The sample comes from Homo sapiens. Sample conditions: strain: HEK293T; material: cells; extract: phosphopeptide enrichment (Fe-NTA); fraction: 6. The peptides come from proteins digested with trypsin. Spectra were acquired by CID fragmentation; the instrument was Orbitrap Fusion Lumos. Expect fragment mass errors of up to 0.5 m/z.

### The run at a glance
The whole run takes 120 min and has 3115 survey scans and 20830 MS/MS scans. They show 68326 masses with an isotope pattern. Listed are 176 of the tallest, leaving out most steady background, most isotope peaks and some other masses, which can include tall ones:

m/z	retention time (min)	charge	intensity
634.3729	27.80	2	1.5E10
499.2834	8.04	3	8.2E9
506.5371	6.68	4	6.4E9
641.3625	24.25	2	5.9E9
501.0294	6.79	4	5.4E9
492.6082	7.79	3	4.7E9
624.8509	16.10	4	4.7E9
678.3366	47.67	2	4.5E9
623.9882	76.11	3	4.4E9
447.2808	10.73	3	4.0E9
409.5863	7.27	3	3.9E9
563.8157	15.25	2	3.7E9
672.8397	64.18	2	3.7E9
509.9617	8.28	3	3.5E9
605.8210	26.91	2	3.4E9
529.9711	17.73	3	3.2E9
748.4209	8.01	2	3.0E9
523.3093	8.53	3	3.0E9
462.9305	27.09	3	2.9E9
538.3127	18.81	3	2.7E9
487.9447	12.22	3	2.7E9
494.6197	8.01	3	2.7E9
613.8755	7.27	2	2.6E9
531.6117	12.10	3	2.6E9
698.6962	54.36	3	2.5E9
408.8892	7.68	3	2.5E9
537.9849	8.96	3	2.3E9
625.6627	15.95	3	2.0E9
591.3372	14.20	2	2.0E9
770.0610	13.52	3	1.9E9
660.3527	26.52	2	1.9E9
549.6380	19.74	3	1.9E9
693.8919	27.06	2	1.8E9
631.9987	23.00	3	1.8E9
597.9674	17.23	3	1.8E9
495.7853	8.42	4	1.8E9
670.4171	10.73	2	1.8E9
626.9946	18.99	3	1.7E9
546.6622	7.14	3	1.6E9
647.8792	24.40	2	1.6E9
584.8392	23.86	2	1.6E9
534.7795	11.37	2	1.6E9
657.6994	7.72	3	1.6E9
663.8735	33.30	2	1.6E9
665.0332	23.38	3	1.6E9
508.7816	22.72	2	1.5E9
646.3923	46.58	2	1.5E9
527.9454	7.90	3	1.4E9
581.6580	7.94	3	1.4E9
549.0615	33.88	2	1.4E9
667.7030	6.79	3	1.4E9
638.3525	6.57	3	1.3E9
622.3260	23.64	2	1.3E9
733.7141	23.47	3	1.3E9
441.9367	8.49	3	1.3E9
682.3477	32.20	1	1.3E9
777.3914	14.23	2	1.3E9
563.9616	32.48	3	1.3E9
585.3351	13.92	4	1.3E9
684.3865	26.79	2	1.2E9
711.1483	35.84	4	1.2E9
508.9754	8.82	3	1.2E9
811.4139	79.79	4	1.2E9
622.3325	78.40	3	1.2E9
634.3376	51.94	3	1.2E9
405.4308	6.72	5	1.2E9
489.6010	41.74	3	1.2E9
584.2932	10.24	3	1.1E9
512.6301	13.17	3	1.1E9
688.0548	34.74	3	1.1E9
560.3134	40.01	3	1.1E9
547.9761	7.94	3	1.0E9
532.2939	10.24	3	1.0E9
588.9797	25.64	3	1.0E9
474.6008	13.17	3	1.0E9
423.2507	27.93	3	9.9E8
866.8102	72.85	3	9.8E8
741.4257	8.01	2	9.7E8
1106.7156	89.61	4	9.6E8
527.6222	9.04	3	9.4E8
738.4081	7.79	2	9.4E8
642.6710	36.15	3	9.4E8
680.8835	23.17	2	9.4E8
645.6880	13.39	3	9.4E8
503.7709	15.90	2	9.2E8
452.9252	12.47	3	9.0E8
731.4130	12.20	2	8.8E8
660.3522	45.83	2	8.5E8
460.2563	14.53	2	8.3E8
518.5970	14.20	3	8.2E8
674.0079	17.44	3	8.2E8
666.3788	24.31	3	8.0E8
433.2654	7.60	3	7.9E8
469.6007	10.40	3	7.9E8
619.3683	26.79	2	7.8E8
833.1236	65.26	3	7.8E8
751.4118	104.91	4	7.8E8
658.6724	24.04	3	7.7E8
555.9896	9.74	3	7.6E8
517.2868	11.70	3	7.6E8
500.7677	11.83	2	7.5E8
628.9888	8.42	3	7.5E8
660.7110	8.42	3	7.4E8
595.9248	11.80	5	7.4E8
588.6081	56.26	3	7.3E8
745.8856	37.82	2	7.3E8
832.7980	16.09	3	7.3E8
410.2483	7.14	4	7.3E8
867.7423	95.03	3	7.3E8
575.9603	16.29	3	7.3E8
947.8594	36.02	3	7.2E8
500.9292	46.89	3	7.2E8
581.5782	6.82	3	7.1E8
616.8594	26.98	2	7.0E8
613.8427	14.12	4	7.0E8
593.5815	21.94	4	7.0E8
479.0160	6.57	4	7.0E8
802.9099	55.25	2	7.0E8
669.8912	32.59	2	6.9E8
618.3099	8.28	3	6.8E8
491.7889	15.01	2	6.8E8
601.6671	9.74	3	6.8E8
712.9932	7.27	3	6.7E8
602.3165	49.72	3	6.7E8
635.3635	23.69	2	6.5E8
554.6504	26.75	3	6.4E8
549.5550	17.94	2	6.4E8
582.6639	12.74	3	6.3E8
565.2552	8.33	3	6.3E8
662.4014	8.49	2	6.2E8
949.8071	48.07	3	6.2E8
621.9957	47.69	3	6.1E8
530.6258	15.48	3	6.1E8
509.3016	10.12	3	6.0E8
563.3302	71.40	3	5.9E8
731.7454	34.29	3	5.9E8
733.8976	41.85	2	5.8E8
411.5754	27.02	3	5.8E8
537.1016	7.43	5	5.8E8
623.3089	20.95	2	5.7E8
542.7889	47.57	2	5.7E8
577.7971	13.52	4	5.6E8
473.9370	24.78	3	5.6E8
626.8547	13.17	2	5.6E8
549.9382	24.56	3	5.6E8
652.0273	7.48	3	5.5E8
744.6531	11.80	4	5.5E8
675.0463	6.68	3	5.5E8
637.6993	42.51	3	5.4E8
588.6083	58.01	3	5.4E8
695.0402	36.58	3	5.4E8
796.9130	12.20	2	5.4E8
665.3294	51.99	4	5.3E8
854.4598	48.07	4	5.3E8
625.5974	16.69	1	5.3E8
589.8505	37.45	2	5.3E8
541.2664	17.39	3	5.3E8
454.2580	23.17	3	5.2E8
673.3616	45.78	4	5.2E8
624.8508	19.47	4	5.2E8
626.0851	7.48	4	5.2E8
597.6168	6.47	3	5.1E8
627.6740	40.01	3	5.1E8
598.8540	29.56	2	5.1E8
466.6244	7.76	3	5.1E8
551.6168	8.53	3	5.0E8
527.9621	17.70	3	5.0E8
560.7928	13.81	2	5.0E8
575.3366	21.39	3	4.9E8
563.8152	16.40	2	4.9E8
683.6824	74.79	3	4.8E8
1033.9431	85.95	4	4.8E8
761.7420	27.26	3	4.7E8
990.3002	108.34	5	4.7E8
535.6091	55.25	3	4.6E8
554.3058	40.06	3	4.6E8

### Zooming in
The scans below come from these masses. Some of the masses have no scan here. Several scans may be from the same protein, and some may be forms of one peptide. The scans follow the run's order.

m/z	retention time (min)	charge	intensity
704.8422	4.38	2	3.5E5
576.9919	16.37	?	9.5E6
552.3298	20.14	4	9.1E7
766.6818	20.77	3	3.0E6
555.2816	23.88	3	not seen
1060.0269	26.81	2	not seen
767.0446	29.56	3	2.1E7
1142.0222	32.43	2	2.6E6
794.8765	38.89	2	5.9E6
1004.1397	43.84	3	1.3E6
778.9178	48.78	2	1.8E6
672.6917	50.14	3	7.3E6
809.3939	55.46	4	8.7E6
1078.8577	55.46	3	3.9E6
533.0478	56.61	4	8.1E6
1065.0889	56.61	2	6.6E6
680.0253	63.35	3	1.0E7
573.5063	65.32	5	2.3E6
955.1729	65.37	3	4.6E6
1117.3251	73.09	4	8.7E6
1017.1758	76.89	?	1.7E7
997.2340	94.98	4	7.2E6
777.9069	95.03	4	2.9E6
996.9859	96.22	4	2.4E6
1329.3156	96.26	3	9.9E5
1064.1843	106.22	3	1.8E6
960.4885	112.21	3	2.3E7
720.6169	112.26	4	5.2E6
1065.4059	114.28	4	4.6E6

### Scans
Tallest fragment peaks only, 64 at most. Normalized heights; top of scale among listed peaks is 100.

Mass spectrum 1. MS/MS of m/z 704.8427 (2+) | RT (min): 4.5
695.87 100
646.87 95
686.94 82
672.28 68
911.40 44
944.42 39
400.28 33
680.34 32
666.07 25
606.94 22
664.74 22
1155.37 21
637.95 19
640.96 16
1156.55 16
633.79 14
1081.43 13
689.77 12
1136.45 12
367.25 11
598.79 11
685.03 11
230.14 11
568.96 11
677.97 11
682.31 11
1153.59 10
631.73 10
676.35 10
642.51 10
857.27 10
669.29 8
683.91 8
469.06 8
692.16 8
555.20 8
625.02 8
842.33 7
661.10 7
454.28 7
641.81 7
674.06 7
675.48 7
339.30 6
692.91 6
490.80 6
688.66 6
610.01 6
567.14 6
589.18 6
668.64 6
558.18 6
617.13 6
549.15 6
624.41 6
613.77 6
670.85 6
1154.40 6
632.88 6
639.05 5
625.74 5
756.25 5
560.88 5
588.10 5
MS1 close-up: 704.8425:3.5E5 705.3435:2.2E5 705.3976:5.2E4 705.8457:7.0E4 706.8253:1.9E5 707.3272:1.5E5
Ion assignments:
| m/z | ion |
|---|---|
| 339.30 | a1 |
| 367.25 | b1 |
| 400.28 | y3 |
| 454.28 | b2 |
| 549.15 | y4-H2O |
| 555.20 | b3 |
| 567.14 | y4 |
| 568.96 | b9-H3PO4^2 |
| 624.41 | b4-H2O |
| 642.51 | b4 |
| 669.29 | y6-H3PO4 |
| 680.34 | y5 |
| 695.87 | precursor-H2O^2 |
| 756.25 | y7-H3PO4 |
| 842.33 | b6 |
| 857.27 | y8-H3PO4 |
| 911.40 | b7-H3PO4 |
| 944.42 | y9-H3PO4 |
| 1136.45 | b9-H3PO4 |
Candidates:
  [TMT6plex]-HSTSSLS[Phospho]PQR 98%

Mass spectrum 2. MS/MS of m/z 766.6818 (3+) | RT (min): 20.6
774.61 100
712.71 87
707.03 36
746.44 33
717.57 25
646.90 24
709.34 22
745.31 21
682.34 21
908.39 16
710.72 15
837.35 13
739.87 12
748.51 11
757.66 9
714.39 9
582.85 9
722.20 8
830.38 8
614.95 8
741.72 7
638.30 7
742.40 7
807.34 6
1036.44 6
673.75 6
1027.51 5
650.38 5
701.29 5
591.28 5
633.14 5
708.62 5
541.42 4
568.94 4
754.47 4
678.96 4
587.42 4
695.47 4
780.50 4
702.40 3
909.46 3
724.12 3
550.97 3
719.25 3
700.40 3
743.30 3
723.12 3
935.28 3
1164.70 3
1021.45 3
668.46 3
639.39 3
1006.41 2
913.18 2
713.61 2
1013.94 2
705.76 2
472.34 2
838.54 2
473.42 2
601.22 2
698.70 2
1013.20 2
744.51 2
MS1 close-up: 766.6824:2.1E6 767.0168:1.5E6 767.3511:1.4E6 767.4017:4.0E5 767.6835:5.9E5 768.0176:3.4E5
Ion assignments:
| m/z | ion |
|---|---|
| 541.42 | y5-H3PO4 |
| 582.85 | b7^2 |
| 587.42 | y12-H3PO4^2 |
| 638.30 | b3 |
| 646.90 | b8^2 or y17^3 |
| 682.34 | b9^2 |
| 709.34 | y7-H3PO4 |
| 710.72 | b10^2 |
| 746.44 | b11^2 |
| 748.51 | y14-H2O^2 |
| 757.66 | y14^2 |
| 780.50 | y8-H3PO4 |
| 807.34 | y7 |
| 830.38 | b13^2 |
| 837.35 | y9-H3PO4 |
| 838.54 | y9-H3PO4 isotope |
| 908.39 | y10-H3PO4 |
| 909.46 | y10-H3PO4 isotope |
| 935.28 | y9 |
| 1006.41 | y10 |
| 1027.51 | b6 |
Candidates:
  [TMT6plex]-MNYM[Oxidation]QNHQAGAPAPSLS[Phospho]R 35%
  [TMT6plex]-MNYM[Oxidation]QNHQAGAPAPS[Phospho]LSR 30%
  [TMT6plex]-M[Oxidation]NYMQNHQAGAPAPSLS[Phospho]R 30%

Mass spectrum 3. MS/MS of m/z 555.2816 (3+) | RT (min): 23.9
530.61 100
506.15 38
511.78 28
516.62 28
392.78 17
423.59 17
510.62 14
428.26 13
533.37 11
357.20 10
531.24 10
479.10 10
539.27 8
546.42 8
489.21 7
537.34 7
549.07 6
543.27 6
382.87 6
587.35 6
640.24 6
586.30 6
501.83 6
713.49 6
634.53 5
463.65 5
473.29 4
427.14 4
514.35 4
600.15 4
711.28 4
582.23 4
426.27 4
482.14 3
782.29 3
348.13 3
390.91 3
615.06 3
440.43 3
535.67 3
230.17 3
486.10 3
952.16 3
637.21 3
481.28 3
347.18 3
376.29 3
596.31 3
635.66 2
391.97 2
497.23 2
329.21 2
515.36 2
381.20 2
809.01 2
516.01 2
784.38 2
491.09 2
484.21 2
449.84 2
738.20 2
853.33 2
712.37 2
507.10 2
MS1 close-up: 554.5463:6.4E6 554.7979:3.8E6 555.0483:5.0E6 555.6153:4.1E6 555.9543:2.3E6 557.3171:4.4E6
Ion assignments:
| m/z | ion |
|---|---|
| 357.20 | b5^2 |
| 381.20 | y3-H3PO4 |
| 392.78 | b6^2 |
| 428.26 | b7^2 |
| 479.10 | y3 |
| 539.27 | y5-H3PO4 |
| 637.21 | y5 |
| 640.24 | y6-H3PO4 |
| 713.49 | b5 |
| 738.20 | y6 |
| 784.38 | b6 |
Candidates:
  [TMT6plex]-SVPSIAAATGTHS[Phospho]R 85%
  [TMT6plex]-SVPSIAAATGT[Phospho]HSR 5%

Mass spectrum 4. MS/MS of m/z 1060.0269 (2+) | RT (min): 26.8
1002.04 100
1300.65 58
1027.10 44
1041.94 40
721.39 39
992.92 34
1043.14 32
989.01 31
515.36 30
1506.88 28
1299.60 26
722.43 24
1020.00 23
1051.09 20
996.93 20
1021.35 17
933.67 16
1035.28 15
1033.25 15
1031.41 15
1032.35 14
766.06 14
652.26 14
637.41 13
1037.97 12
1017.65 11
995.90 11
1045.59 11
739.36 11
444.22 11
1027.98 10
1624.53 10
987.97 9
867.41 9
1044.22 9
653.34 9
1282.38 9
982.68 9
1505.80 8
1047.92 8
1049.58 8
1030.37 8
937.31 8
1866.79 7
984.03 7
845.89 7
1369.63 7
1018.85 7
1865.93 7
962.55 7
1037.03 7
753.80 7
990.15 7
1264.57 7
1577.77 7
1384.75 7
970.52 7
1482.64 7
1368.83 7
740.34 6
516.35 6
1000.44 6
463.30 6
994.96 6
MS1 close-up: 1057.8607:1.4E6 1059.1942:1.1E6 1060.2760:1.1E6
Ion assignments:
| m/z | ion |
|---|---|
| 444.22 | b2 |
| 463.30 | y2 |
| 515.36 | b3 |
| 516.35 | b3 isotope |
| 637.41 | y4 |
| 652.26 | b4 |
| 721.39 | b5-H2O |
| 739.36 | b5 |
| 740.34 | b5 isotope |
| 867.41 | y6 |
| 937.31 | b7 |
| 1264.57 | y9-H2O |
| 1282.38 | y9 |
| 1368.83 | y11-H3PO4 |
| 1505.80 | y12-H3PO4 |
Candidates:
  [TMT6plex]-TIAHSPTS[Phospho]FTESSSK[TMT6plex] selected as M+1 40%
  [TMT6plex]-TIAHS[Phospho]PTSFTESSSK[TMT6plex] selected as M+1 30%
  [TMT6plex]-TIAHSPT[Phospho]SFTESSSK[TMT6plex] selected as M+1 25%
  [TMT6plex]-TIAHSPTSFT[Phospho]ESSSK[TMT6plex] selected as M+1 5%

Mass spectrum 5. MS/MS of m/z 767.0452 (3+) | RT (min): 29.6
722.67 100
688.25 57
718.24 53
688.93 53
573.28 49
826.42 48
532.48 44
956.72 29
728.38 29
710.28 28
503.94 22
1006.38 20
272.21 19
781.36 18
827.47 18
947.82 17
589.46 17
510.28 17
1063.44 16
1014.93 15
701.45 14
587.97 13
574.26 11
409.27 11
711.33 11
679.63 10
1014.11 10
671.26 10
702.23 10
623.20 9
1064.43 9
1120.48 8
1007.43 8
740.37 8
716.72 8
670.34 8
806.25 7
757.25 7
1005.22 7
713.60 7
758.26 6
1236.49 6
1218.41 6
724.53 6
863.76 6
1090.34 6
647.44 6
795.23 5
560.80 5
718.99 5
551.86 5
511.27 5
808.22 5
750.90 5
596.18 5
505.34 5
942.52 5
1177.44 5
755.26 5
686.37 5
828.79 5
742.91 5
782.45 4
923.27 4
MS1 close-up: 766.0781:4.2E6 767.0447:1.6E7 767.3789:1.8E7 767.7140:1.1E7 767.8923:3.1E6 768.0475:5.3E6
Ion assignments:
| m/z | ion |
|---|---|
| 272.21 | y2 |
| 409.27 | y3 |
| 503.94 | y9^2 |
| 510.28 | y4 |
| 511.27 | y4 isotope |
| 532.48 | y10^2 |
| 573.28 | b3 |
| 574.26 | b3 isotope |
| 596.18 | y11^2 |
| 623.20 | y5 |
| 670.34 | b4 |
| 688.25 | y13^2 |
| 710.28 | y6 |
| 711.33 | y6 isotope |
| 722.67 | y14-H3PO4^2 |
| 750.90 | b12-H2O^2 |
| 757.25 | b5 |
| 781.36 | y7 |
| 782.45 | y7 isotope |
| 795.23 | b13^2 |
| 826.42 | b6-H3PO4 |
| 827.47 | b6-H3PO4 isotope |
| 863.76 | y16^2 |
| 1006.38 | y9 |
| 1007.43 | y9 isotope |
| 1014.11 | b18-H3PO4^2 |
| 1014.93 | b17^2 |
| 1063.44 | y10 |
| 1064.43 | y10 isotope |
| 1090.34 | b8-H2O |
| 1218.41 | b9-H2O |
| 1236.49 | b9 |
Candidates:
  [TMT6plex]-ETLPSS[Phospho]PSQGPQASITHPR 75%
  [TMT6plex]-ETLPSSPS[Phospho]QGPQASITHPR 20%

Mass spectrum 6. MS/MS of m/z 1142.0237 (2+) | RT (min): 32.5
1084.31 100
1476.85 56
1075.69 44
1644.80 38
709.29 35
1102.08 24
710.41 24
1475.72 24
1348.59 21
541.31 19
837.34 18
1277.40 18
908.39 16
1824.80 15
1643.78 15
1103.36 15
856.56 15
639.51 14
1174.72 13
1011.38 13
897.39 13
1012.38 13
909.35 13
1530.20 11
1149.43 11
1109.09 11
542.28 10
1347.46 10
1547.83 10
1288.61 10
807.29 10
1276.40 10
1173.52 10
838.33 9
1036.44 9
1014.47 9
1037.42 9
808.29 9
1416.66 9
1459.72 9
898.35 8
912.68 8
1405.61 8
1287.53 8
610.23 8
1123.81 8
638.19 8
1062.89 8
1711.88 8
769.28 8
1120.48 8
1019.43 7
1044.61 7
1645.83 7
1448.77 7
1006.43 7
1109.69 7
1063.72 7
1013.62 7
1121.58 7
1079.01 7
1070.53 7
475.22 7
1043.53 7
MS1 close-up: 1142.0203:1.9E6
Ion assignments:
| m/z | ion |
|---|---|
| 475.22 | b2 |
| 541.31 | y5-H3PO4 |
| 610.23 | a3 |
| 638.19 | b3 |
| 639.51 | y5 |
| 709.29 | y7-H3PO4 or y14-H3PO4^2 |
| 769.28 | b4 |
| 807.29 | y7 |
| 837.34 | y9-H3PO4 |
| 838.33 | y9-H3PO4 isotope |
| 897.39 | b5 |
| 898.35 | b5 isotope |
| 908.39 | y10-H3PO4 |
| 1006.43 | y10 |
| 1036.44 | y11-H3PO4 |
| 1149.43 | b7 |
| 1173.52 | y12-H3PO4 |
| 1277.40 | b8 |
| 1288.61 | y13-H3PO4 |
| 1348.59 | b9 |
| 1405.61 | b10 |
| 1416.66 | y14-H3PO4 |
| 1448.77 | a11 |
| 1459.72 | b11-NH3 |
| 1476.85 | b11 |
| 1547.83 | y15-H3PO4 |
| 1644.80 | b13 |
| 1824.80 | y17-H3PO4 |
Candidates:
  [TMT6plex]-MNYMQN[Deamidated]HQAGAPAPSLS[Phospho]R 65%
  [TMT6plex]-MNYMQ[Deamidated]NHQAGAPAPSLS[Phospho]R 15%
  [TMT6plex]-MNYMQNHQ[Deamidated]AGAPAPSLS[Phospho]R 5%
  something unlisted 15%

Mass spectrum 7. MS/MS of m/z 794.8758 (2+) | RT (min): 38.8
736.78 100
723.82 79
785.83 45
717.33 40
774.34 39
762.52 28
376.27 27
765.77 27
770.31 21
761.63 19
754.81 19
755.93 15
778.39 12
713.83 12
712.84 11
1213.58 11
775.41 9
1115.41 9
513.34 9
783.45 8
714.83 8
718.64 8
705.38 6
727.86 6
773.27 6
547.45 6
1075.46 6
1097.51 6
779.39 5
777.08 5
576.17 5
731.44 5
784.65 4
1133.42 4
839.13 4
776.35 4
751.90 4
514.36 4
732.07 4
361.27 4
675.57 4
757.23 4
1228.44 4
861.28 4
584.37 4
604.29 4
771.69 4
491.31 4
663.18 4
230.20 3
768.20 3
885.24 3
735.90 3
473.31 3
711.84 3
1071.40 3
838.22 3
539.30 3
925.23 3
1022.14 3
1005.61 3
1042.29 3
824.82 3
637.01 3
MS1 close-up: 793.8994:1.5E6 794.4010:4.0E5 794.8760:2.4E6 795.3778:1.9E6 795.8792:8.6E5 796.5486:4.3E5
Ion assignments:
| m/z | ion |
|---|---|
| 361.27 | b1 |
| 376.27 | y1 |
| 473.31 | y2-H2O |
| 491.31 | y2 |
| 547.45 | b2 |
| 604.29 | b3 |
| 705.38 | b4 |
| 717.33 | y4 |
| 774.34 | b5-H3PO4 |
| 775.41 | b5-H3PO4 isotope |
| 785.83 | precursor-H2O^2 |
| 1115.41 | b8-H3PO4 |
| 1213.58 | b8 |
| 1228.44 | y8 |
Candidates:
  [TMT6plex]-MWGTS[Phospho]PEDK[TMT6plex] 98%

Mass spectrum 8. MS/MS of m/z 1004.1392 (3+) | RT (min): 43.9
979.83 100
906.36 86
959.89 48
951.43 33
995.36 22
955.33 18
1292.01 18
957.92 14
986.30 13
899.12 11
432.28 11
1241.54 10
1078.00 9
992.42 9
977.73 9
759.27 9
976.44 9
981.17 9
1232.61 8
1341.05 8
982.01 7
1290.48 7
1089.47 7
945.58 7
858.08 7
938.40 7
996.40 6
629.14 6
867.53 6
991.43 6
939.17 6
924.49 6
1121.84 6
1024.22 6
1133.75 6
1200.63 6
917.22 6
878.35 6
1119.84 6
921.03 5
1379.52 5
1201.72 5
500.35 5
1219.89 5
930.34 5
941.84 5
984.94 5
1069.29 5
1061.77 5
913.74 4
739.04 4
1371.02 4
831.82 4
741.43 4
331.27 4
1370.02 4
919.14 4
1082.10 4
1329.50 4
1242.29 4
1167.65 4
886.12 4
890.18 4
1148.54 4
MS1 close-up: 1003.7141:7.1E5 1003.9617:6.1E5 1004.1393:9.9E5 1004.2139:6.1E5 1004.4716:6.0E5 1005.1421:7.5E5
Ion assignments:
| m/z | ion |
|---|---|
| 331.27 | y2 |
| 432.28 | b2 |
| 629.14 | y5-H2O |
| 759.27 | b5 |
| 890.18 | y7 |
| 899.12 | b15-H3PO4^2 |
| 959.89 | y16^2 |
| 995.36 | b7 |
| 1069.29 | b18-H3PO4^2 |
| 1078.00 | y19-H3PO4^2 |
| 1133.75 | b19-H3PO4^2 |
| 1241.54 | y22-H3PO4^2 |
| 1292.01 | b22-H3PO4^2 |
Candidates:
  [TMT6plex]-SDTPEVHPPLPISQS[Phospho]PENESNDRR 55%
  [TMT6plex]-SDTPEVHPPLPISQSPENES[Phospho]NDRR 25%
  [TMT6plex]-SDTPEVHPPLPIS[Phospho]QSPENESNDRR 20%

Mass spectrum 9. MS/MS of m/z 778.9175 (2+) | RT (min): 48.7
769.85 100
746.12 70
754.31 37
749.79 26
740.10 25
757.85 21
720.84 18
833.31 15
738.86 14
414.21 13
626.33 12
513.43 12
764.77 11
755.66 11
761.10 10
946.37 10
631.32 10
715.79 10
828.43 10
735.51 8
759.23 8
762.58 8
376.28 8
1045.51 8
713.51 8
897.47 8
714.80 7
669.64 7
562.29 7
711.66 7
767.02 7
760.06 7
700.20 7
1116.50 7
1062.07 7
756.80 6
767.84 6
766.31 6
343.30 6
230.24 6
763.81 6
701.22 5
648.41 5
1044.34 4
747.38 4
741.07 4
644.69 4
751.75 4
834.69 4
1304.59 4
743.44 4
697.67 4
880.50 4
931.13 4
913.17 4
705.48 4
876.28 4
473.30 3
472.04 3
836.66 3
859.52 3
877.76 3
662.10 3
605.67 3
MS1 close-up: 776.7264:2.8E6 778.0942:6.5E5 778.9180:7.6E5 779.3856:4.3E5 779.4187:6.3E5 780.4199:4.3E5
Ion assignments:
| m/z | ion |
|---|---|
| 343.30 | b1 |
| 376.28 | y1 |
| 414.21 | b2 |
| 513.43 | b3 |
| 562.29 | y3 |
| 626.33 | b4 |
| 631.32 | y4-H3PO4 |
| 713.51 | b5 |
| 746.12 | y5-H3PO4 |
| 769.85 | precursor-H2O^2 |
| 828.43 | b6 |
| 833.31 | y6-H3PO4 |
| 897.47 | b7-H3PO4 |
| 946.37 | y7-H3PO4 |
| 1044.34 | y7 |
| 1045.51 | y8-H3PO4 |
| 1116.50 | y9-H3PO4 |
Candidates:
  [TMT6plex]-LAVISDS[Phospho]GEK[TMT6plex] 98%

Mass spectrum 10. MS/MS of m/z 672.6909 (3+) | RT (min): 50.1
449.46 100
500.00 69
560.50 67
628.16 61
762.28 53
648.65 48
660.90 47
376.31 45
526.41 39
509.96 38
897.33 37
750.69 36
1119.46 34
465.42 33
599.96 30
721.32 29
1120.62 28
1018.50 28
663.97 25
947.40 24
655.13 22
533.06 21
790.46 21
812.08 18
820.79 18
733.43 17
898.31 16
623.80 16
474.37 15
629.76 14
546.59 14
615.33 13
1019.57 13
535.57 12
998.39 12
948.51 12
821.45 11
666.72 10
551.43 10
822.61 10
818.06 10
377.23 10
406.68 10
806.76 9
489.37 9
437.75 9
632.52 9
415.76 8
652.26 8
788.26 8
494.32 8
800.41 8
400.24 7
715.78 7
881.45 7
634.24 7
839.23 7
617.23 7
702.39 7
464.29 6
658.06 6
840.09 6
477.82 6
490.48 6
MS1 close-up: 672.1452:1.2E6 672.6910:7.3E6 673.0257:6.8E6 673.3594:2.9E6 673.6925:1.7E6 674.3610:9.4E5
Ion assignments:
| m/z | ion |
|---|---|
| 376.31 | y1 |
| 377.23 | y1 isotope |
| 400.24 | y6-H3PO4^2 |
| 465.42 | b7-H2O^2 |
| 474.37 | b7^2 |
| 489.37 | y2 |
| 500.00 | y7^2 |
| 509.96 | b8^2 |
| 551.43 | b9-H2O^2 |
| 560.50 | b9^2 |
| 599.96 | b10-H2O^2 |
| 615.33 | y4-H3PO4 |
| 652.26 | b11^2 |
| 666.72 | precursor-H2O^3 |
| 702.39 | y5-H3PO4 |
| 715.78 | b13-H3PO4^2 |
| 800.41 | y5 |
| 820.79 | b14^2 |
| 897.33 | y6 |
| 898.31 | y6 isotope |
| 947.40 | b7 |
| 948.51 | b7 isotope |
| 998.39 | y7 |
| 1018.50 | b8 |
| 1019.57 | b8 isotope |
| 1119.46 | b9 |
| 1120.62 | b9 isotope |
Candidates:
  [TMT6plex]-TDLSTTVATPSS[Phospho]GLK[TMT6plex] 80%
  [TMT6plex]-TDLSTTVATPS[Phospho]SGLK[TMT6plex] 15%

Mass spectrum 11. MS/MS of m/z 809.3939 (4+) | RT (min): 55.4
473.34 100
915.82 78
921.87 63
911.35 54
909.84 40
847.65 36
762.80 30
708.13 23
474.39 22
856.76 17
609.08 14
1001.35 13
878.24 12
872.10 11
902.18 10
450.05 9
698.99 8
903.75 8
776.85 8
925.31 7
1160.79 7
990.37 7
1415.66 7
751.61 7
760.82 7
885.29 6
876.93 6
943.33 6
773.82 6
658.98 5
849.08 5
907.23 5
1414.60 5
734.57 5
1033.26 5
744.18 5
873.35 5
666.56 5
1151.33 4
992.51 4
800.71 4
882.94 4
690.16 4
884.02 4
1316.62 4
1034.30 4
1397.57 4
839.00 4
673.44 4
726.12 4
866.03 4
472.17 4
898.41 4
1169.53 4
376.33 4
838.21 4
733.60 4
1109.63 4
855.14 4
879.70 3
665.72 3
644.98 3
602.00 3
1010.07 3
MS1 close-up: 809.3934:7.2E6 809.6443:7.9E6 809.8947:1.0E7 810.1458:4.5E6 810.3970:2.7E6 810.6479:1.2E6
Ion assignments:
| m/z | ion |
|---|---|
| 376.33 | y1 |
| 450.05 | y6^2 |
| 473.34 | y2 |
| 474.39 | y2 isotope |
| 609.08 | y9^2 |
| 673.44 | y4 |
| 762.80 | y12^2 |
| 847.65 | b15-H2O^2 |
| 856.76 | b15^2 |
| 898.41 | y6 |
| 902.18 | y15-H2O^2 |
| 911.35 | y15^2 |
| 943.33 | b7 |
| 1010.07 | b18^2 |
| 1414.60 | b12 |
Candidates:
  [TMT6plex]-TAS[Phospho]ISSSPSEGTPTVGSYGC[Carbamidomethyl]TPQSLPK[TMT6plex] 45%
  [TMT6plex]-TASISSS[Phospho]PSEGTPTVGSYGC[Carbamidomethyl]TPQSLPK[TMT6plex] 25%
  [TMT6plex]-T[Phospho]ASISSSPSEGTPTVGSYGC[Carbamidomethyl]TPQSLPK[TMT6plex] 10%
  [TMT6plex]-TASIS[Phospho]SSPSEGTPTVGSYGC[Carbamidomethyl]TPQSLPK[TMT6plex] 10%
  something unlisted 10%

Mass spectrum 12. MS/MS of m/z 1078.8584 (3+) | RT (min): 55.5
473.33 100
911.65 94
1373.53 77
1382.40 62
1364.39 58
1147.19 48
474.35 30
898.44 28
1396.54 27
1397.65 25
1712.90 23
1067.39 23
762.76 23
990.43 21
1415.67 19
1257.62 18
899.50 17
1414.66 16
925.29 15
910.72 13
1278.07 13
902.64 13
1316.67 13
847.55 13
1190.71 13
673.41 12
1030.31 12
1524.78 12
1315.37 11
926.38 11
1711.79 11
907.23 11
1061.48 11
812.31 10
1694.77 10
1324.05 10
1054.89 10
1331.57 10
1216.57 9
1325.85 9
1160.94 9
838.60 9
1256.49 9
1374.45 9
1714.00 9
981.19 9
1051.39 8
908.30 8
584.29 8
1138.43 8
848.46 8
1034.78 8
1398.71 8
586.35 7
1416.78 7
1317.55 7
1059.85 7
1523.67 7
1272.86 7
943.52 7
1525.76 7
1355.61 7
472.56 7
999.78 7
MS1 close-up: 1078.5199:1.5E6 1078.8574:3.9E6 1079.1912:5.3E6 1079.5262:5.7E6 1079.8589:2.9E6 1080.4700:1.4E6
Ion assignments:
| m/z | ion |
|---|---|
| 473.33 | y2 |
| 474.35 | y2 isotope |
| 584.29 | b4-H3PO4 |
| 586.35 | y3 |
| 673.41 | y4 |
| 812.31 | y13^2 |
| 847.55 | b15-H2O^2 |
| 898.44 | y6 |
| 899.50 | y6 isotope |
| 925.29 | b7-H2O |
| 926.38 | b7-H2O isotope |
| 943.52 | b7 |
| 981.19 | y17-H2O^2 |
| 990.43 | y17^2 |
| 999.78 | y7 |
| 1054.89 | y18^2 |
| 1216.57 | y9 |
| 1256.49 | b10 |
| 1316.67 | b12-H3PO4 |
| 1317.55 | b12-H3PO4 isotope |
| 1396.54 | b12-H2O |
| 1397.65 | b12-H2O isotope |
| 1414.66 | b12 |
| 1523.67 | y12 |
| 1711.79 | b15 |
Candidates:
  [TMT6plex]-TAS[Phospho]ISSSPSEGTPTVGSYGC[Carbamidomethyl]TPQSLPK[TMT6plex] 65%
  [TMT6plex]-TASIS[Phospho]SSPSEGTPTVGSYGC[Carbamidomethyl]TPQSLPK[TMT6plex] 10%
  [TMT6plex]-T[Phospho]ASISSSPSEGTPTVGSYGC[Carbamidomethyl]TPQSLPK[TMT6plex] 10%
  [TMT6plex]-TASISSS[Phospho]PSEGTPTVGSYGC[Carbamidomethyl]TPQSLPK[TMT6plex] 5%

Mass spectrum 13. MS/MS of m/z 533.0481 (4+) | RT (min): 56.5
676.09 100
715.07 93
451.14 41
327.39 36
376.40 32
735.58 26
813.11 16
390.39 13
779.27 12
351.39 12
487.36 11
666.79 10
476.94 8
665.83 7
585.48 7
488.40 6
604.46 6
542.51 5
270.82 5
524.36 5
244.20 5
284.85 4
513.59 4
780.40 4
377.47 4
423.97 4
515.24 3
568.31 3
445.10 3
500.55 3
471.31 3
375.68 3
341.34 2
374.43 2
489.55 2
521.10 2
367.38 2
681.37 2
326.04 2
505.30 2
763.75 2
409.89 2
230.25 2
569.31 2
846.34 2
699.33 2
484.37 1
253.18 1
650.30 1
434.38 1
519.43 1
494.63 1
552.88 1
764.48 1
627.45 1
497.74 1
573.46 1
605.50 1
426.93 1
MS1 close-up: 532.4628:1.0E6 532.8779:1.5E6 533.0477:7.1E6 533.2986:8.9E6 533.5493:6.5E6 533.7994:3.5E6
Ion assignments:
| m/z | ion |
|---|---|
| 351.39 | y4^2 |
| 374.43 | a2 |
| 376.40 | y1 |
| 377.47 | y1 isotope |
| 451.14 | y10^3 |
| 471.31 | b3-H3PO4 |
| 487.36 | y2-H2O |
| 524.36 | b8-H3PO4^2 |
| 568.31 | b4-H3PO4 |
| 604.46 | y3 |
| 605.50 | y3 isotope |
| 665.83 | b11-H3PO4^2 |
| 676.09 | y10^2 |
| 681.37 | b5-H3PO4 |
| 715.07 | b11^2 |
| 779.27 | b5 |
| 780.40 | b5 isotope |
| 813.11 | b13^2 |
Candidates:
  [TMT6plex]-TAS[Phospho]PLPLRPDAPVEK[TMT6plex] 90%
  [TMT6plex]-T[Phospho]ASPLPLRPDAPVEK[TMT6plex] 10%

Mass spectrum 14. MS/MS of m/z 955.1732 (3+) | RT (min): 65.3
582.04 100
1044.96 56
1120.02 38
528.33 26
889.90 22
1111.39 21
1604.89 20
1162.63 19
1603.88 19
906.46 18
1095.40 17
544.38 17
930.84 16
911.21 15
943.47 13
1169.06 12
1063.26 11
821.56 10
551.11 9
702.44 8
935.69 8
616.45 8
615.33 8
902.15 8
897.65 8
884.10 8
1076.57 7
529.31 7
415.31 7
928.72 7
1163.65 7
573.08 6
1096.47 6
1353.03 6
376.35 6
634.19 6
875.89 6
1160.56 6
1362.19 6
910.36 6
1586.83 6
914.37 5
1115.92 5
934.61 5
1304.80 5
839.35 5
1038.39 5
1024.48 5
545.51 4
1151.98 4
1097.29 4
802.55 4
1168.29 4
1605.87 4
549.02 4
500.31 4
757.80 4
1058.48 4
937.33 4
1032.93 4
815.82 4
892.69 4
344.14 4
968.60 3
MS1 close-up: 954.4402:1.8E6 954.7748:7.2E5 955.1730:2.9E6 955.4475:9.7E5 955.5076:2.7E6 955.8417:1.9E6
Ion assignments:
| m/z | ion |
|---|---|
| 344.14 | b1 |
| 376.35 | y1 |
| 415.31 | b2 |
| 500.31 | a3 |
| 528.33 | b3 |
| 529.31 | b3 isotope |
| 544.38 | y3 |
| 545.51 | y3 isotope |
| 582.04 | y9^2 |
| 615.33 | y4 |
| 616.45 | y10-H3PO4^2 |
| 702.44 | y5 |
| 757.80 | y12^2 |
| 802.55 | b14-H3PO4^2 |
| 821.56 | b6 |
| 839.35 | y6 |
| 934.61 | b7 |
| 968.60 | y7 |
| 1076.57 | b19-H3PO4^2 |
| 1120.02 | y19^2 |
| 1162.63 | y9 |
| 1163.65 | y9 isotope |
| 1169.06 | y20^2 |
| 1603.88 | b14-H3PO4 |
| 1604.89 | b14-H3PO4 isotope |
Candidates:
  [TMT6plex]-NALPPVLTTVNGQS[Phospho]PPEHSAPAK[TMT6plex] 95%

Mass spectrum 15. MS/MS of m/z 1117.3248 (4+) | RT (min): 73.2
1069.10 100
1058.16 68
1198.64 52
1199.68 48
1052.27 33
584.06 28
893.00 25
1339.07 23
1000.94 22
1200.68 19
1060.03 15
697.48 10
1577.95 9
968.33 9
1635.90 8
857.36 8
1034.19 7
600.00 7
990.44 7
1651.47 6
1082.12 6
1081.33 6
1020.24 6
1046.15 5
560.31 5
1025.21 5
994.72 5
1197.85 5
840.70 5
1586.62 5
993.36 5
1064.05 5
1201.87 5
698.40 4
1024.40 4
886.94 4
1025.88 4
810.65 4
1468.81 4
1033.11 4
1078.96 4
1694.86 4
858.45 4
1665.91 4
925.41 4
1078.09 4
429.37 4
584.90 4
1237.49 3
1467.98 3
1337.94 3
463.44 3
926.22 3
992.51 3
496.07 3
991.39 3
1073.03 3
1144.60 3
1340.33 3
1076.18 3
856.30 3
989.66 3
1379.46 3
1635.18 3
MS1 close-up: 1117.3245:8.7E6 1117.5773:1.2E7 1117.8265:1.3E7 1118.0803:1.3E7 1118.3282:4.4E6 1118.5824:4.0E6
Ion assignments:
| m/z | ion |
|---|---|
| 463.44 | y2 |
| 584.06 | b7^2 |
| 600.00 | y9^2 |
| 697.48 | b9^2 |
| 810.65 | b11^2 |
| 857.36 | b4 |
| 858.45 | b4 isotope |
| 1000.94 | b23^3 |
| 1052.27 | b25^3 or y17^2 |
| 1144.60 | y19^2 |
| 1198.64 | y9 |
| 1199.68 | y9 isotope |
| 1467.98 | y12 |
Candidates:
  [TMT6plex]-QAAK[TMT6plex]PPDLNPETEESIPSRSS[Phospho]PEGPDPPVLTEVSK[TMT6plex] 55%
  [TMT6plex]-QAAK[TMT6plex]PPDLNPETEESIPSRS[Phospho]SPEGPDPPVLTEVSK[TMT6plex] 15%
  [TMT6plex]-QAAK[TMT6plex]PPDLNPETEESIPS[Phospho]RSSPEGPDPPVLTEVSK[TMT6plex] 10%
  [TMT6plex]-QAAK[TMT6plex]PPDLNPETEES[Phospho]IPSRSSPEGPDPPVLTEVSK[TMT6plex] 10%

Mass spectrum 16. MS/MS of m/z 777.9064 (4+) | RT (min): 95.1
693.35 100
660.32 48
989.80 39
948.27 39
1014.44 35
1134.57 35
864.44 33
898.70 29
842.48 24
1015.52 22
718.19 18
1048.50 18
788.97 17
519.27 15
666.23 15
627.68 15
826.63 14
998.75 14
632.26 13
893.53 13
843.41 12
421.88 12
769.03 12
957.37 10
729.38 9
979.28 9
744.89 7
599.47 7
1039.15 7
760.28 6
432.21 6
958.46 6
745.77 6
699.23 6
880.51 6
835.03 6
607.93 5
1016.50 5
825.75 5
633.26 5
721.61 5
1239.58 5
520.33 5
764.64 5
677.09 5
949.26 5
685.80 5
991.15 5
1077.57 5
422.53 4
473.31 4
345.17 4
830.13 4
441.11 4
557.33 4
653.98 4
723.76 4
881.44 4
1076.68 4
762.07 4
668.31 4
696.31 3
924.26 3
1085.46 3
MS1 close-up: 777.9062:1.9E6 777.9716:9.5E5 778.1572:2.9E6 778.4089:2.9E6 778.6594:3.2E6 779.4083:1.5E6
Ion assignments:
| m/z | ion |
|---|---|
| 345.17 | y3 |
| 421.88 | y8^2 |
| 432.21 | y4 |
| 519.27 | y5 |
| 520.33 | y5 isotope |
| 557.33 | y11^2 |
| 632.26 | y6 |
| 633.26 | y6 isotope |
| 842.48 | y8 |
| 843.41 | y8 isotope |
| 898.70 | b15^2 or b16-H3PO4^2 |
| 948.27 | y18^2 or b16^2 |
| 957.37 | y9 |
| 958.46 | y9 isotope |
| 998.75 | b17^2 |
| 1014.44 | y10 |
| 1015.52 | y10 isotope |
| 1048.50 | b18^2 |
| 1076.68 | b19^2 |
Candidates:
  [TMT6plex]-PLPSAGS[Phospho]PTPTTHEIVTVGDPLLSSGLR 50%
  [TMT6plex]-PLPSAGSPTPTT[Phospho]HEIVTVGDPLLSSGLR 10%
  [TMT6plex]-PLPSAGSPT[Phospho]PTTHEIVTVGDPLLSSGLR 10%
  [TMT6plex]-PLPSAGSPTPT[Phospho]THEIVTVGDPLLSSGLR 10%
  something unlisted 20%

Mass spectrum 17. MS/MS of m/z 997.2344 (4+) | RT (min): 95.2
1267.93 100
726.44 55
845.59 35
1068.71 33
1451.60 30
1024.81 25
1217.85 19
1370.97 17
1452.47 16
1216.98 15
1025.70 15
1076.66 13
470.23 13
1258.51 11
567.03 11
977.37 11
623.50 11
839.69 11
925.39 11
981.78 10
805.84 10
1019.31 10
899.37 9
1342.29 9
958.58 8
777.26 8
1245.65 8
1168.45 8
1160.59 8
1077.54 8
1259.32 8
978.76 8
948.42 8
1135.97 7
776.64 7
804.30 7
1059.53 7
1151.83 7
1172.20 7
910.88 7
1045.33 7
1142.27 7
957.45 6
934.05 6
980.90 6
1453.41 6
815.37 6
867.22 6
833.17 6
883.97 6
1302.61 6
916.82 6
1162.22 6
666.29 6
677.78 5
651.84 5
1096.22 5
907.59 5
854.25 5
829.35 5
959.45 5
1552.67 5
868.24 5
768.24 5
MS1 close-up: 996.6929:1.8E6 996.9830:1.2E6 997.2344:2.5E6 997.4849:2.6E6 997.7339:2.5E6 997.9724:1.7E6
Ion assignments:
| m/z | ion |
|---|---|
| 470.23 | y4 |
| 567.03 | b9^2 |
| 623.50 | b10^2 |
| 666.29 | y6 |
| 726.44 | y13^2 |
| 804.30 | b5 |
| 805.84 | y22^3 |
| 815.37 | y7-H2O |
| 845.59 | b15-H2O^2 or b23^3 |
| 907.59 | y9-H3PO4 |
| 925.39 | y17^2 |
| 948.42 | y8 |
| 977.37 | y19-H3PO4^2 |
| 1019.31 | b8 |
| 1024.81 | b18^2 |
| 1059.53 | b19-H2O^2 |
| 1068.71 | b19^2 |
| 1160.59 | b21^2 |
| 1168.45 | y10 |
| 1216.98 | b22^2 |
| 1245.65 | b10 |
| 1267.93 | b23^2 |
| 1302.61 | b11 |
| 1342.29 | y25^2 |
| 1370.97 | y26^2 |
| 1451.60 | y13 |
| 1452.47 | y13 isotope |
Candidates:
  [TMT6plex]-SQEMVTGGILGPGNHLLDSPSLTPGEYGDS[Phospho]PVPTPR selected as M+1 75%
  [TMT6plex]-SQEMVTGGILGPGNHLLDSPSLTPGEY[Phospho]GDSPVPTPR selected as M+1 20%

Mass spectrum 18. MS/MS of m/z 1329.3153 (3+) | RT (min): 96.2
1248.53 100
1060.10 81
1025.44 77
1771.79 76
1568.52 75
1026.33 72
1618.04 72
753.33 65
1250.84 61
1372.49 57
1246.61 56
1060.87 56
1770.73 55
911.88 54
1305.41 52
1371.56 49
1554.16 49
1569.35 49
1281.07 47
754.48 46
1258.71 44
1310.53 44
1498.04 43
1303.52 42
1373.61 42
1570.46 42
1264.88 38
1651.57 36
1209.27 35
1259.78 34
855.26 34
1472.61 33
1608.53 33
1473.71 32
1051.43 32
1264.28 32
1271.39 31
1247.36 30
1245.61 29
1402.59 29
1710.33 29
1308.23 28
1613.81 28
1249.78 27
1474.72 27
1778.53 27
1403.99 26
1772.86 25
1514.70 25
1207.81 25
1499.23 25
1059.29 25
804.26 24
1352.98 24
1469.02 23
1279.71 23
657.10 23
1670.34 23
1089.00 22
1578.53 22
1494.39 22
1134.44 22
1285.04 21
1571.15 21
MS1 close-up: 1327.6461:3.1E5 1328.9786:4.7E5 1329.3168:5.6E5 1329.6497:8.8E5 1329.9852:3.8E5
Ion assignments:
| m/z | ion |
|---|---|
| 753.33 | y7 |
| 804.26 | b5 |
| 1025.44 | b18^2 |
| 1245.61 | b10 |
| 1258.71 | b23-H3PO4^2 |
| 1371.56 | y13 |
| 1472.61 | y14 |
| 1473.71 | y14 isotope |
| 1770.73 | y34^2 |
Candidates:
  [TMT6plex]-SQEMVTGGILGPGNHLLDS[Phospho]PSLTPGEYGDSPVPTPR selected as M+1 45%
  [TMT6plex]-SQEMVTGGILGPGN[Deamidated]HLLDS[Phospho]PSLTPGEYGDSPVPTPR 15%
  [TMT6plex]-SQEMVTGGILGPGNHLLDSPS[Phospho]LTPGEYGDSPVPTPR selected as M+1 10%
  [TMT6plex]-SQEMVTGGILGPGNHLLDSPSLT[Phospho]PGEYGDSPVPTPR selected as M+1 10%
  something unlisted 20%

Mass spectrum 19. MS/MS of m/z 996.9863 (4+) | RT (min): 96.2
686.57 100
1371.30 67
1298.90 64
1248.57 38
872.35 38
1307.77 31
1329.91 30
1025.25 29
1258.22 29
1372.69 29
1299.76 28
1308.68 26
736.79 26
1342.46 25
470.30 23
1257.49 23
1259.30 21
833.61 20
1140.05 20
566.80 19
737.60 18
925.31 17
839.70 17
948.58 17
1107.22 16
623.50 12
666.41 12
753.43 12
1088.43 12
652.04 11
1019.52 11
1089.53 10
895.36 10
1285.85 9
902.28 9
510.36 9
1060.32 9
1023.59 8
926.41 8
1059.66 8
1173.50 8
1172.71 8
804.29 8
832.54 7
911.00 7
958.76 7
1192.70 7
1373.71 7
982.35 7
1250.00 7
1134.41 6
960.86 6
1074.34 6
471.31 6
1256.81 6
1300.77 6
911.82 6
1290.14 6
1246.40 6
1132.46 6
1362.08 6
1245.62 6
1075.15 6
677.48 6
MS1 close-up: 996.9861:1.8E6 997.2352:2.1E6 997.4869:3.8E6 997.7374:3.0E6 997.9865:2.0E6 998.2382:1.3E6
Ion assignments:
| m/z | ion |
|---|---|
| 470.30 | y4 |
| 471.31 | y4 isotope |
| 666.41 | y6 |
| 686.57 | y13^2 |
| 736.79 | y14^2 |
| 753.43 | y7 |
| 804.29 | b5 |
| 895.36 | y25^3 |
| 911.00 | b16^2 |
| 925.31 | y9 |
| 926.41 | y9 isotope |
| 1019.52 | b8 |
| 1025.25 | b18^2 |
| 1059.66 | b19-H3PO4^2 |
| 1088.43 | y10 |
| 1089.53 | y10 isotope |
| 1132.46 | b9 |
| 1245.62 | b10 |
| 1248.57 | b22-NH3^2 or b22-H2O^2 |
| 1257.49 | y12-NH3 or b22^2 |
| 1298.90 | b23-H2O^2 or b23-NH3^2 |
| 1307.77 | b23^2 |
| 1342.46 | y25^2 |
Candidates:
  [TMT6plex]-SQEMVTGGILGPGNHLLDS[Phospho]PSLTPGEYGDSPVPTPR 75%
  [TMT6plex]-SQEMVTGGILGPGNHLLDSPS[Phospho]LTPGEYGDSPVPTPR 10%
  something unlisted 15%

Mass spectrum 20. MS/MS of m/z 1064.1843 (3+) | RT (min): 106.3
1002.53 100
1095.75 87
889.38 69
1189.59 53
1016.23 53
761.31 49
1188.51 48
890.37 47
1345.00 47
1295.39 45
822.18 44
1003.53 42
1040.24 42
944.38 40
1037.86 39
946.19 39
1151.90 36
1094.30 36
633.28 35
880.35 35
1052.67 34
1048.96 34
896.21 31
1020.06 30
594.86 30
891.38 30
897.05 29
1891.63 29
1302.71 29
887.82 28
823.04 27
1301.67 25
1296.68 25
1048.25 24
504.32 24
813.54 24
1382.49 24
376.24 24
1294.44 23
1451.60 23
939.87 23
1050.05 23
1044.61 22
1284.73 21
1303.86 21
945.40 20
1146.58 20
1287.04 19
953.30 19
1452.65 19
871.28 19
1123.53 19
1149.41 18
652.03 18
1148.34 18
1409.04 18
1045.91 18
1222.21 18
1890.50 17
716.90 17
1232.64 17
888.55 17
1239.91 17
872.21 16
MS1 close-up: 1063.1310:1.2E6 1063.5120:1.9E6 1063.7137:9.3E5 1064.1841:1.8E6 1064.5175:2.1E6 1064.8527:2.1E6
Ion assignments:
| m/z | ion |
|---|---|
| 376.24 | y1 |
| 504.32 | y2 |
| 594.86 | y7^2 |
| 633.28 | y3 |
| 716.90 | y9^2 |
| 761.31 | y4 |
| 822.18 | y11^2 |
| 880.35 | b13^2 |
| 889.38 | y5 |
| 890.37 | y5 isotope |
| 939.87 | y13-H2O^2 |
| 953.30 | b15-H3PO4^2 |
| 1002.53 | y6 |
| 1003.53 | y6 isotope |
| 1045.91 | b16-H3PO4^2 |
| 1123.53 | y16^2 |
| 1151.90 | b17^2 |
| 1188.51 | y7 |
| 1294.44 | b9 |
| 1301.67 | y8 |
Candidates:
  [TMT6plex]-TVEEEESNFSS[Phospho]PLMLWLQQEQK[TMT6plex] 70%
  [TMT6plex]-TVEEEESNFS[Phospho]SPLMLWLQQEQK[TMT6plex] 15%
  [TMT6plex]-TVEEEES[Phospho]NFSSPLMLWLQQEQK[TMT6plex] 10%

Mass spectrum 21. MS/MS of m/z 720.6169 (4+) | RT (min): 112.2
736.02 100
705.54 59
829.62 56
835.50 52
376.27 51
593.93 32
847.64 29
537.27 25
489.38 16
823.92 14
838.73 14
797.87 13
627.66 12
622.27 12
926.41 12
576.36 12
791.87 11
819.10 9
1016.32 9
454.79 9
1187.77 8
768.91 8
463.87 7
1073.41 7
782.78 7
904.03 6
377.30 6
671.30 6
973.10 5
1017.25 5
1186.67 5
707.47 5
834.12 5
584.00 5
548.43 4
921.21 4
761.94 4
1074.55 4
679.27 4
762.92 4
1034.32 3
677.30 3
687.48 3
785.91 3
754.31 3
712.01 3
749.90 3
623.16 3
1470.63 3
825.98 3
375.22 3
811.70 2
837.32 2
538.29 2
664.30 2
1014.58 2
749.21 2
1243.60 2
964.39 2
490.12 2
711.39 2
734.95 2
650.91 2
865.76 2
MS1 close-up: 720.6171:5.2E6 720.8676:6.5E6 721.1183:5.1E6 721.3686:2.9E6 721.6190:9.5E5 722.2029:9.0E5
Ion assignments:
| m/z | ion |
|---|---|
| 376.27 | y1 |
| 377.30 | y1 isotope |
| 489.38 | y2 |
| 537.27 | b7^2 |
| 576.36 | y3 |
| 593.93 | b8^2 |
| 622.27 | b9^2 |
| 679.27 | b10^2 |
| 687.48 | y4-H2O |
| 705.54 | y10^2 or y4 |
| 736.02 | b11^2 |
| 754.31 | b4 |
| 761.94 | y11^2 |
| 819.10 | y12^2 |
| 837.32 | b5-H2O |
| 838.73 | y13-H2O^2 or y13-NH3^2 |
| 847.64 | y13^2 |
| 904.03 | y14^2 |
| 926.41 | b6 |
| 973.10 | b15^2 |
| 1014.58 | b16-H2O^2 |
| 1073.41 | b7 |
| 1074.55 | b7 isotope |
| 1186.67 | b8 |
| 1243.60 | b9 |
| 1470.63 | b11 |
Candidates:
  [TMT6plex]-SPPY[Phospho]TAFLGNLPYDVTEESIK[TMT6plex] 90%
  [TMT6plex]-S[Phospho]PPYTAFLGNLPYDVTEESIK[TMT6plex] 10%

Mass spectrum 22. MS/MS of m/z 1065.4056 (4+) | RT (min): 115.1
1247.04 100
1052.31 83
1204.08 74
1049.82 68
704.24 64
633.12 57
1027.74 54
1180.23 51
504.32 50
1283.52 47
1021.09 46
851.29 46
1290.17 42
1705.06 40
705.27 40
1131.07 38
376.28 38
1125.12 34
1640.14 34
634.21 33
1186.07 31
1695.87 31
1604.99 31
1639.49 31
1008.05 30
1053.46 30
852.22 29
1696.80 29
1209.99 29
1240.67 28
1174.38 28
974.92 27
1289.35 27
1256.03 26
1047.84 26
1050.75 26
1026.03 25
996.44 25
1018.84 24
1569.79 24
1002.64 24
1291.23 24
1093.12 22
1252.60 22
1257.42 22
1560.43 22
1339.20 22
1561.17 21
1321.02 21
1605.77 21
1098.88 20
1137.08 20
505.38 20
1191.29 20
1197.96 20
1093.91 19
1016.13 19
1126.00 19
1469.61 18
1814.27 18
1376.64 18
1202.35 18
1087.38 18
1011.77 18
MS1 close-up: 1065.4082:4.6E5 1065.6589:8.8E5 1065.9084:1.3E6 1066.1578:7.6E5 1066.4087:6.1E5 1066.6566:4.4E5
Ion assignments: -
Candidates: no reliable match

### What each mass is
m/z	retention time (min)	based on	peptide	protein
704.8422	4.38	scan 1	[TMT6plex]-HSTSSLS[Phospho]PQR	KMT2A
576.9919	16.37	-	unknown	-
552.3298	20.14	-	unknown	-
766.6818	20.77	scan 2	[TMT6plex]-MNYM[Oxidation]QNHQAGAPAPSLS[Phospho]R (site uncertain)	CHD8
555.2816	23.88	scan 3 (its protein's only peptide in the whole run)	[TMT6plex]-SVPSIAAATGTHS[Phospho]R (site uncertain)	AMOTL1 (rests on one peptide)
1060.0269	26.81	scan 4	[TMT6plex]-TIAHSPTS[Phospho]FTESSSK[TMT6plex] selected as M+1 (site uncertain)	KMT2A
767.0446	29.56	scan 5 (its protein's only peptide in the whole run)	[TMT6plex]-ETLPSS[Phospho]PSQGPQASITHPR (site uncertain)	DACH1 (rests on one peptide)
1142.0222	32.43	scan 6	[TMT6plex]-MNYMQN[Deamidated]HQAGAPAPSLS[Phospho]R (uncertain)	CHD8
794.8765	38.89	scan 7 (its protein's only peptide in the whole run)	[TMT6plex]-MWGTS[Phospho]PEDK[TMT6plex]	PCIF1 (rests on one peptide)
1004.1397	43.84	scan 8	[TMT6plex]-SDTPEVHPPLPISQS[Phospho]PENESNDRR (site uncertain)	KMT2A
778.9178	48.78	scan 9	[TMT6plex]-LAVISDS[Phospho]GEK[TMT6plex]	KMT2A
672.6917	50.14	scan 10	[TMT6plex]-TDLSTTVATPSS[Phospho]GLK[TMT6plex] (site uncertain)	KMT2A
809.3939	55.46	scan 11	[TMT6plex]-TAS[Phospho]ISSSPSEGTPTVGSYGC[Carbamidomethyl]TPQSLPK[TMT6plex] (site uncertain)	LARP1
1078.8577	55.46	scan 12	[TMT6plex]-TAS[Phospho]ISSSPSEGTPTVGSYGC[Carbamidomethyl]TPQSLPK[TMT6plex] (site uncertain)	LARP1
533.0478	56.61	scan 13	[TMT6plex]-TAS[Phospho]PLPLRPDAPVEK[TMT6plex] (site uncertain)	CHD8
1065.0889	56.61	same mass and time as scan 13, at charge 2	[TMT6plex]-TAS[Phospho]PLPLRPDAPVEK[TMT6plex] (site uncertain)	CHD8
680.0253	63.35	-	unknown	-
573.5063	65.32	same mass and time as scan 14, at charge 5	[TMT6plex]-NALPPVLTTVNGQS[Phospho]PPEHSAPAK[TMT6plex]	LARP1
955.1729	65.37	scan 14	[TMT6plex]-NALPPVLTTVNGQS[Phospho]PPEHSAPAK[TMT6plex]	LARP1
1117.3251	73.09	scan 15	[TMT6plex]-QAAK[TMT6plex]PPDLNPETEESIPSRSS[Phospho]PEGPDPPVLTEVSK[TMT6plex] (site uncertain)	KMT2A
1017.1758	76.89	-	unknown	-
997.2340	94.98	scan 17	[TMT6plex]-SQEMVTGGILGPGNHLLDSPSLTPGEYGDS[Phospho]PVPTPR selected as M+1 (site uncertain)	CHD8
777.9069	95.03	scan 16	[TMT6plex]-PLPSAGS[Phospho]PTPTTHEIVTVGDPLLSSGLR (only a guess)	KMT2A, if the peptide is right
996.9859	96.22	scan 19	[TMT6plex]-SQEMVTGGILGPGNHLLDS[Phospho]PSLTPGEYGDSPVPTPR (site uncertain)	CHD8
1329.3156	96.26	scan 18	[TMT6plex]-SQEMVTGGILGPGNHLLDS[Phospho]PSLTPGEYGDSPVPTPR selected as M+1 (only a guess)	CHD8, if the peptide is right
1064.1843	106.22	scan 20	[TMT6plex]-TVEEEESNFSS[Phospho]PLMLWLQQEQK[TMT6plex] (site uncertain)	KMT2A
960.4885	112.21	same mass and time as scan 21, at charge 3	[TMT6plex]-SPPY[Phospho]TAFLGNLPYDVTEESIK[TMT6plex] (site uncertain)	EIF4B
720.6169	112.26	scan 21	[TMT6plex]-SPPY[Phospho]TAFLGNLPYDVTEESIK[TMT6plex] (site uncertain)	EIF4B
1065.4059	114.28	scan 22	unknown	-

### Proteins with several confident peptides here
- Scans 1, 4, 8, 9, 10, 15 and 20: 7 peptides of Histone-lysine N-methyltransferase 2A (KMT2A, Q03164). These scans cover residues 504-527, 1665-1699, 2094-2108, 2195-2204, 2949-2958, 3205-3219 and 3634-3655 of its 3969 residues. Scan 16 may belong here too.
- Scans 2, 6, 13, 17 and 19: 3 peptides of Chromodomain-helicase-DNA-binding protein 8 (CHD8, Q9HCK8). These scans cover residues 1962-1979, 1993-2007 and 2182-2217 of its 2581 residues. Scan 18 may belong here too.
- Scans 11, 12 and 14: 2 peptides of La-related protein 1 (LARP1, Q6PKG0). These scans cover residues 130-152 and 845-871 of its 1096 residues.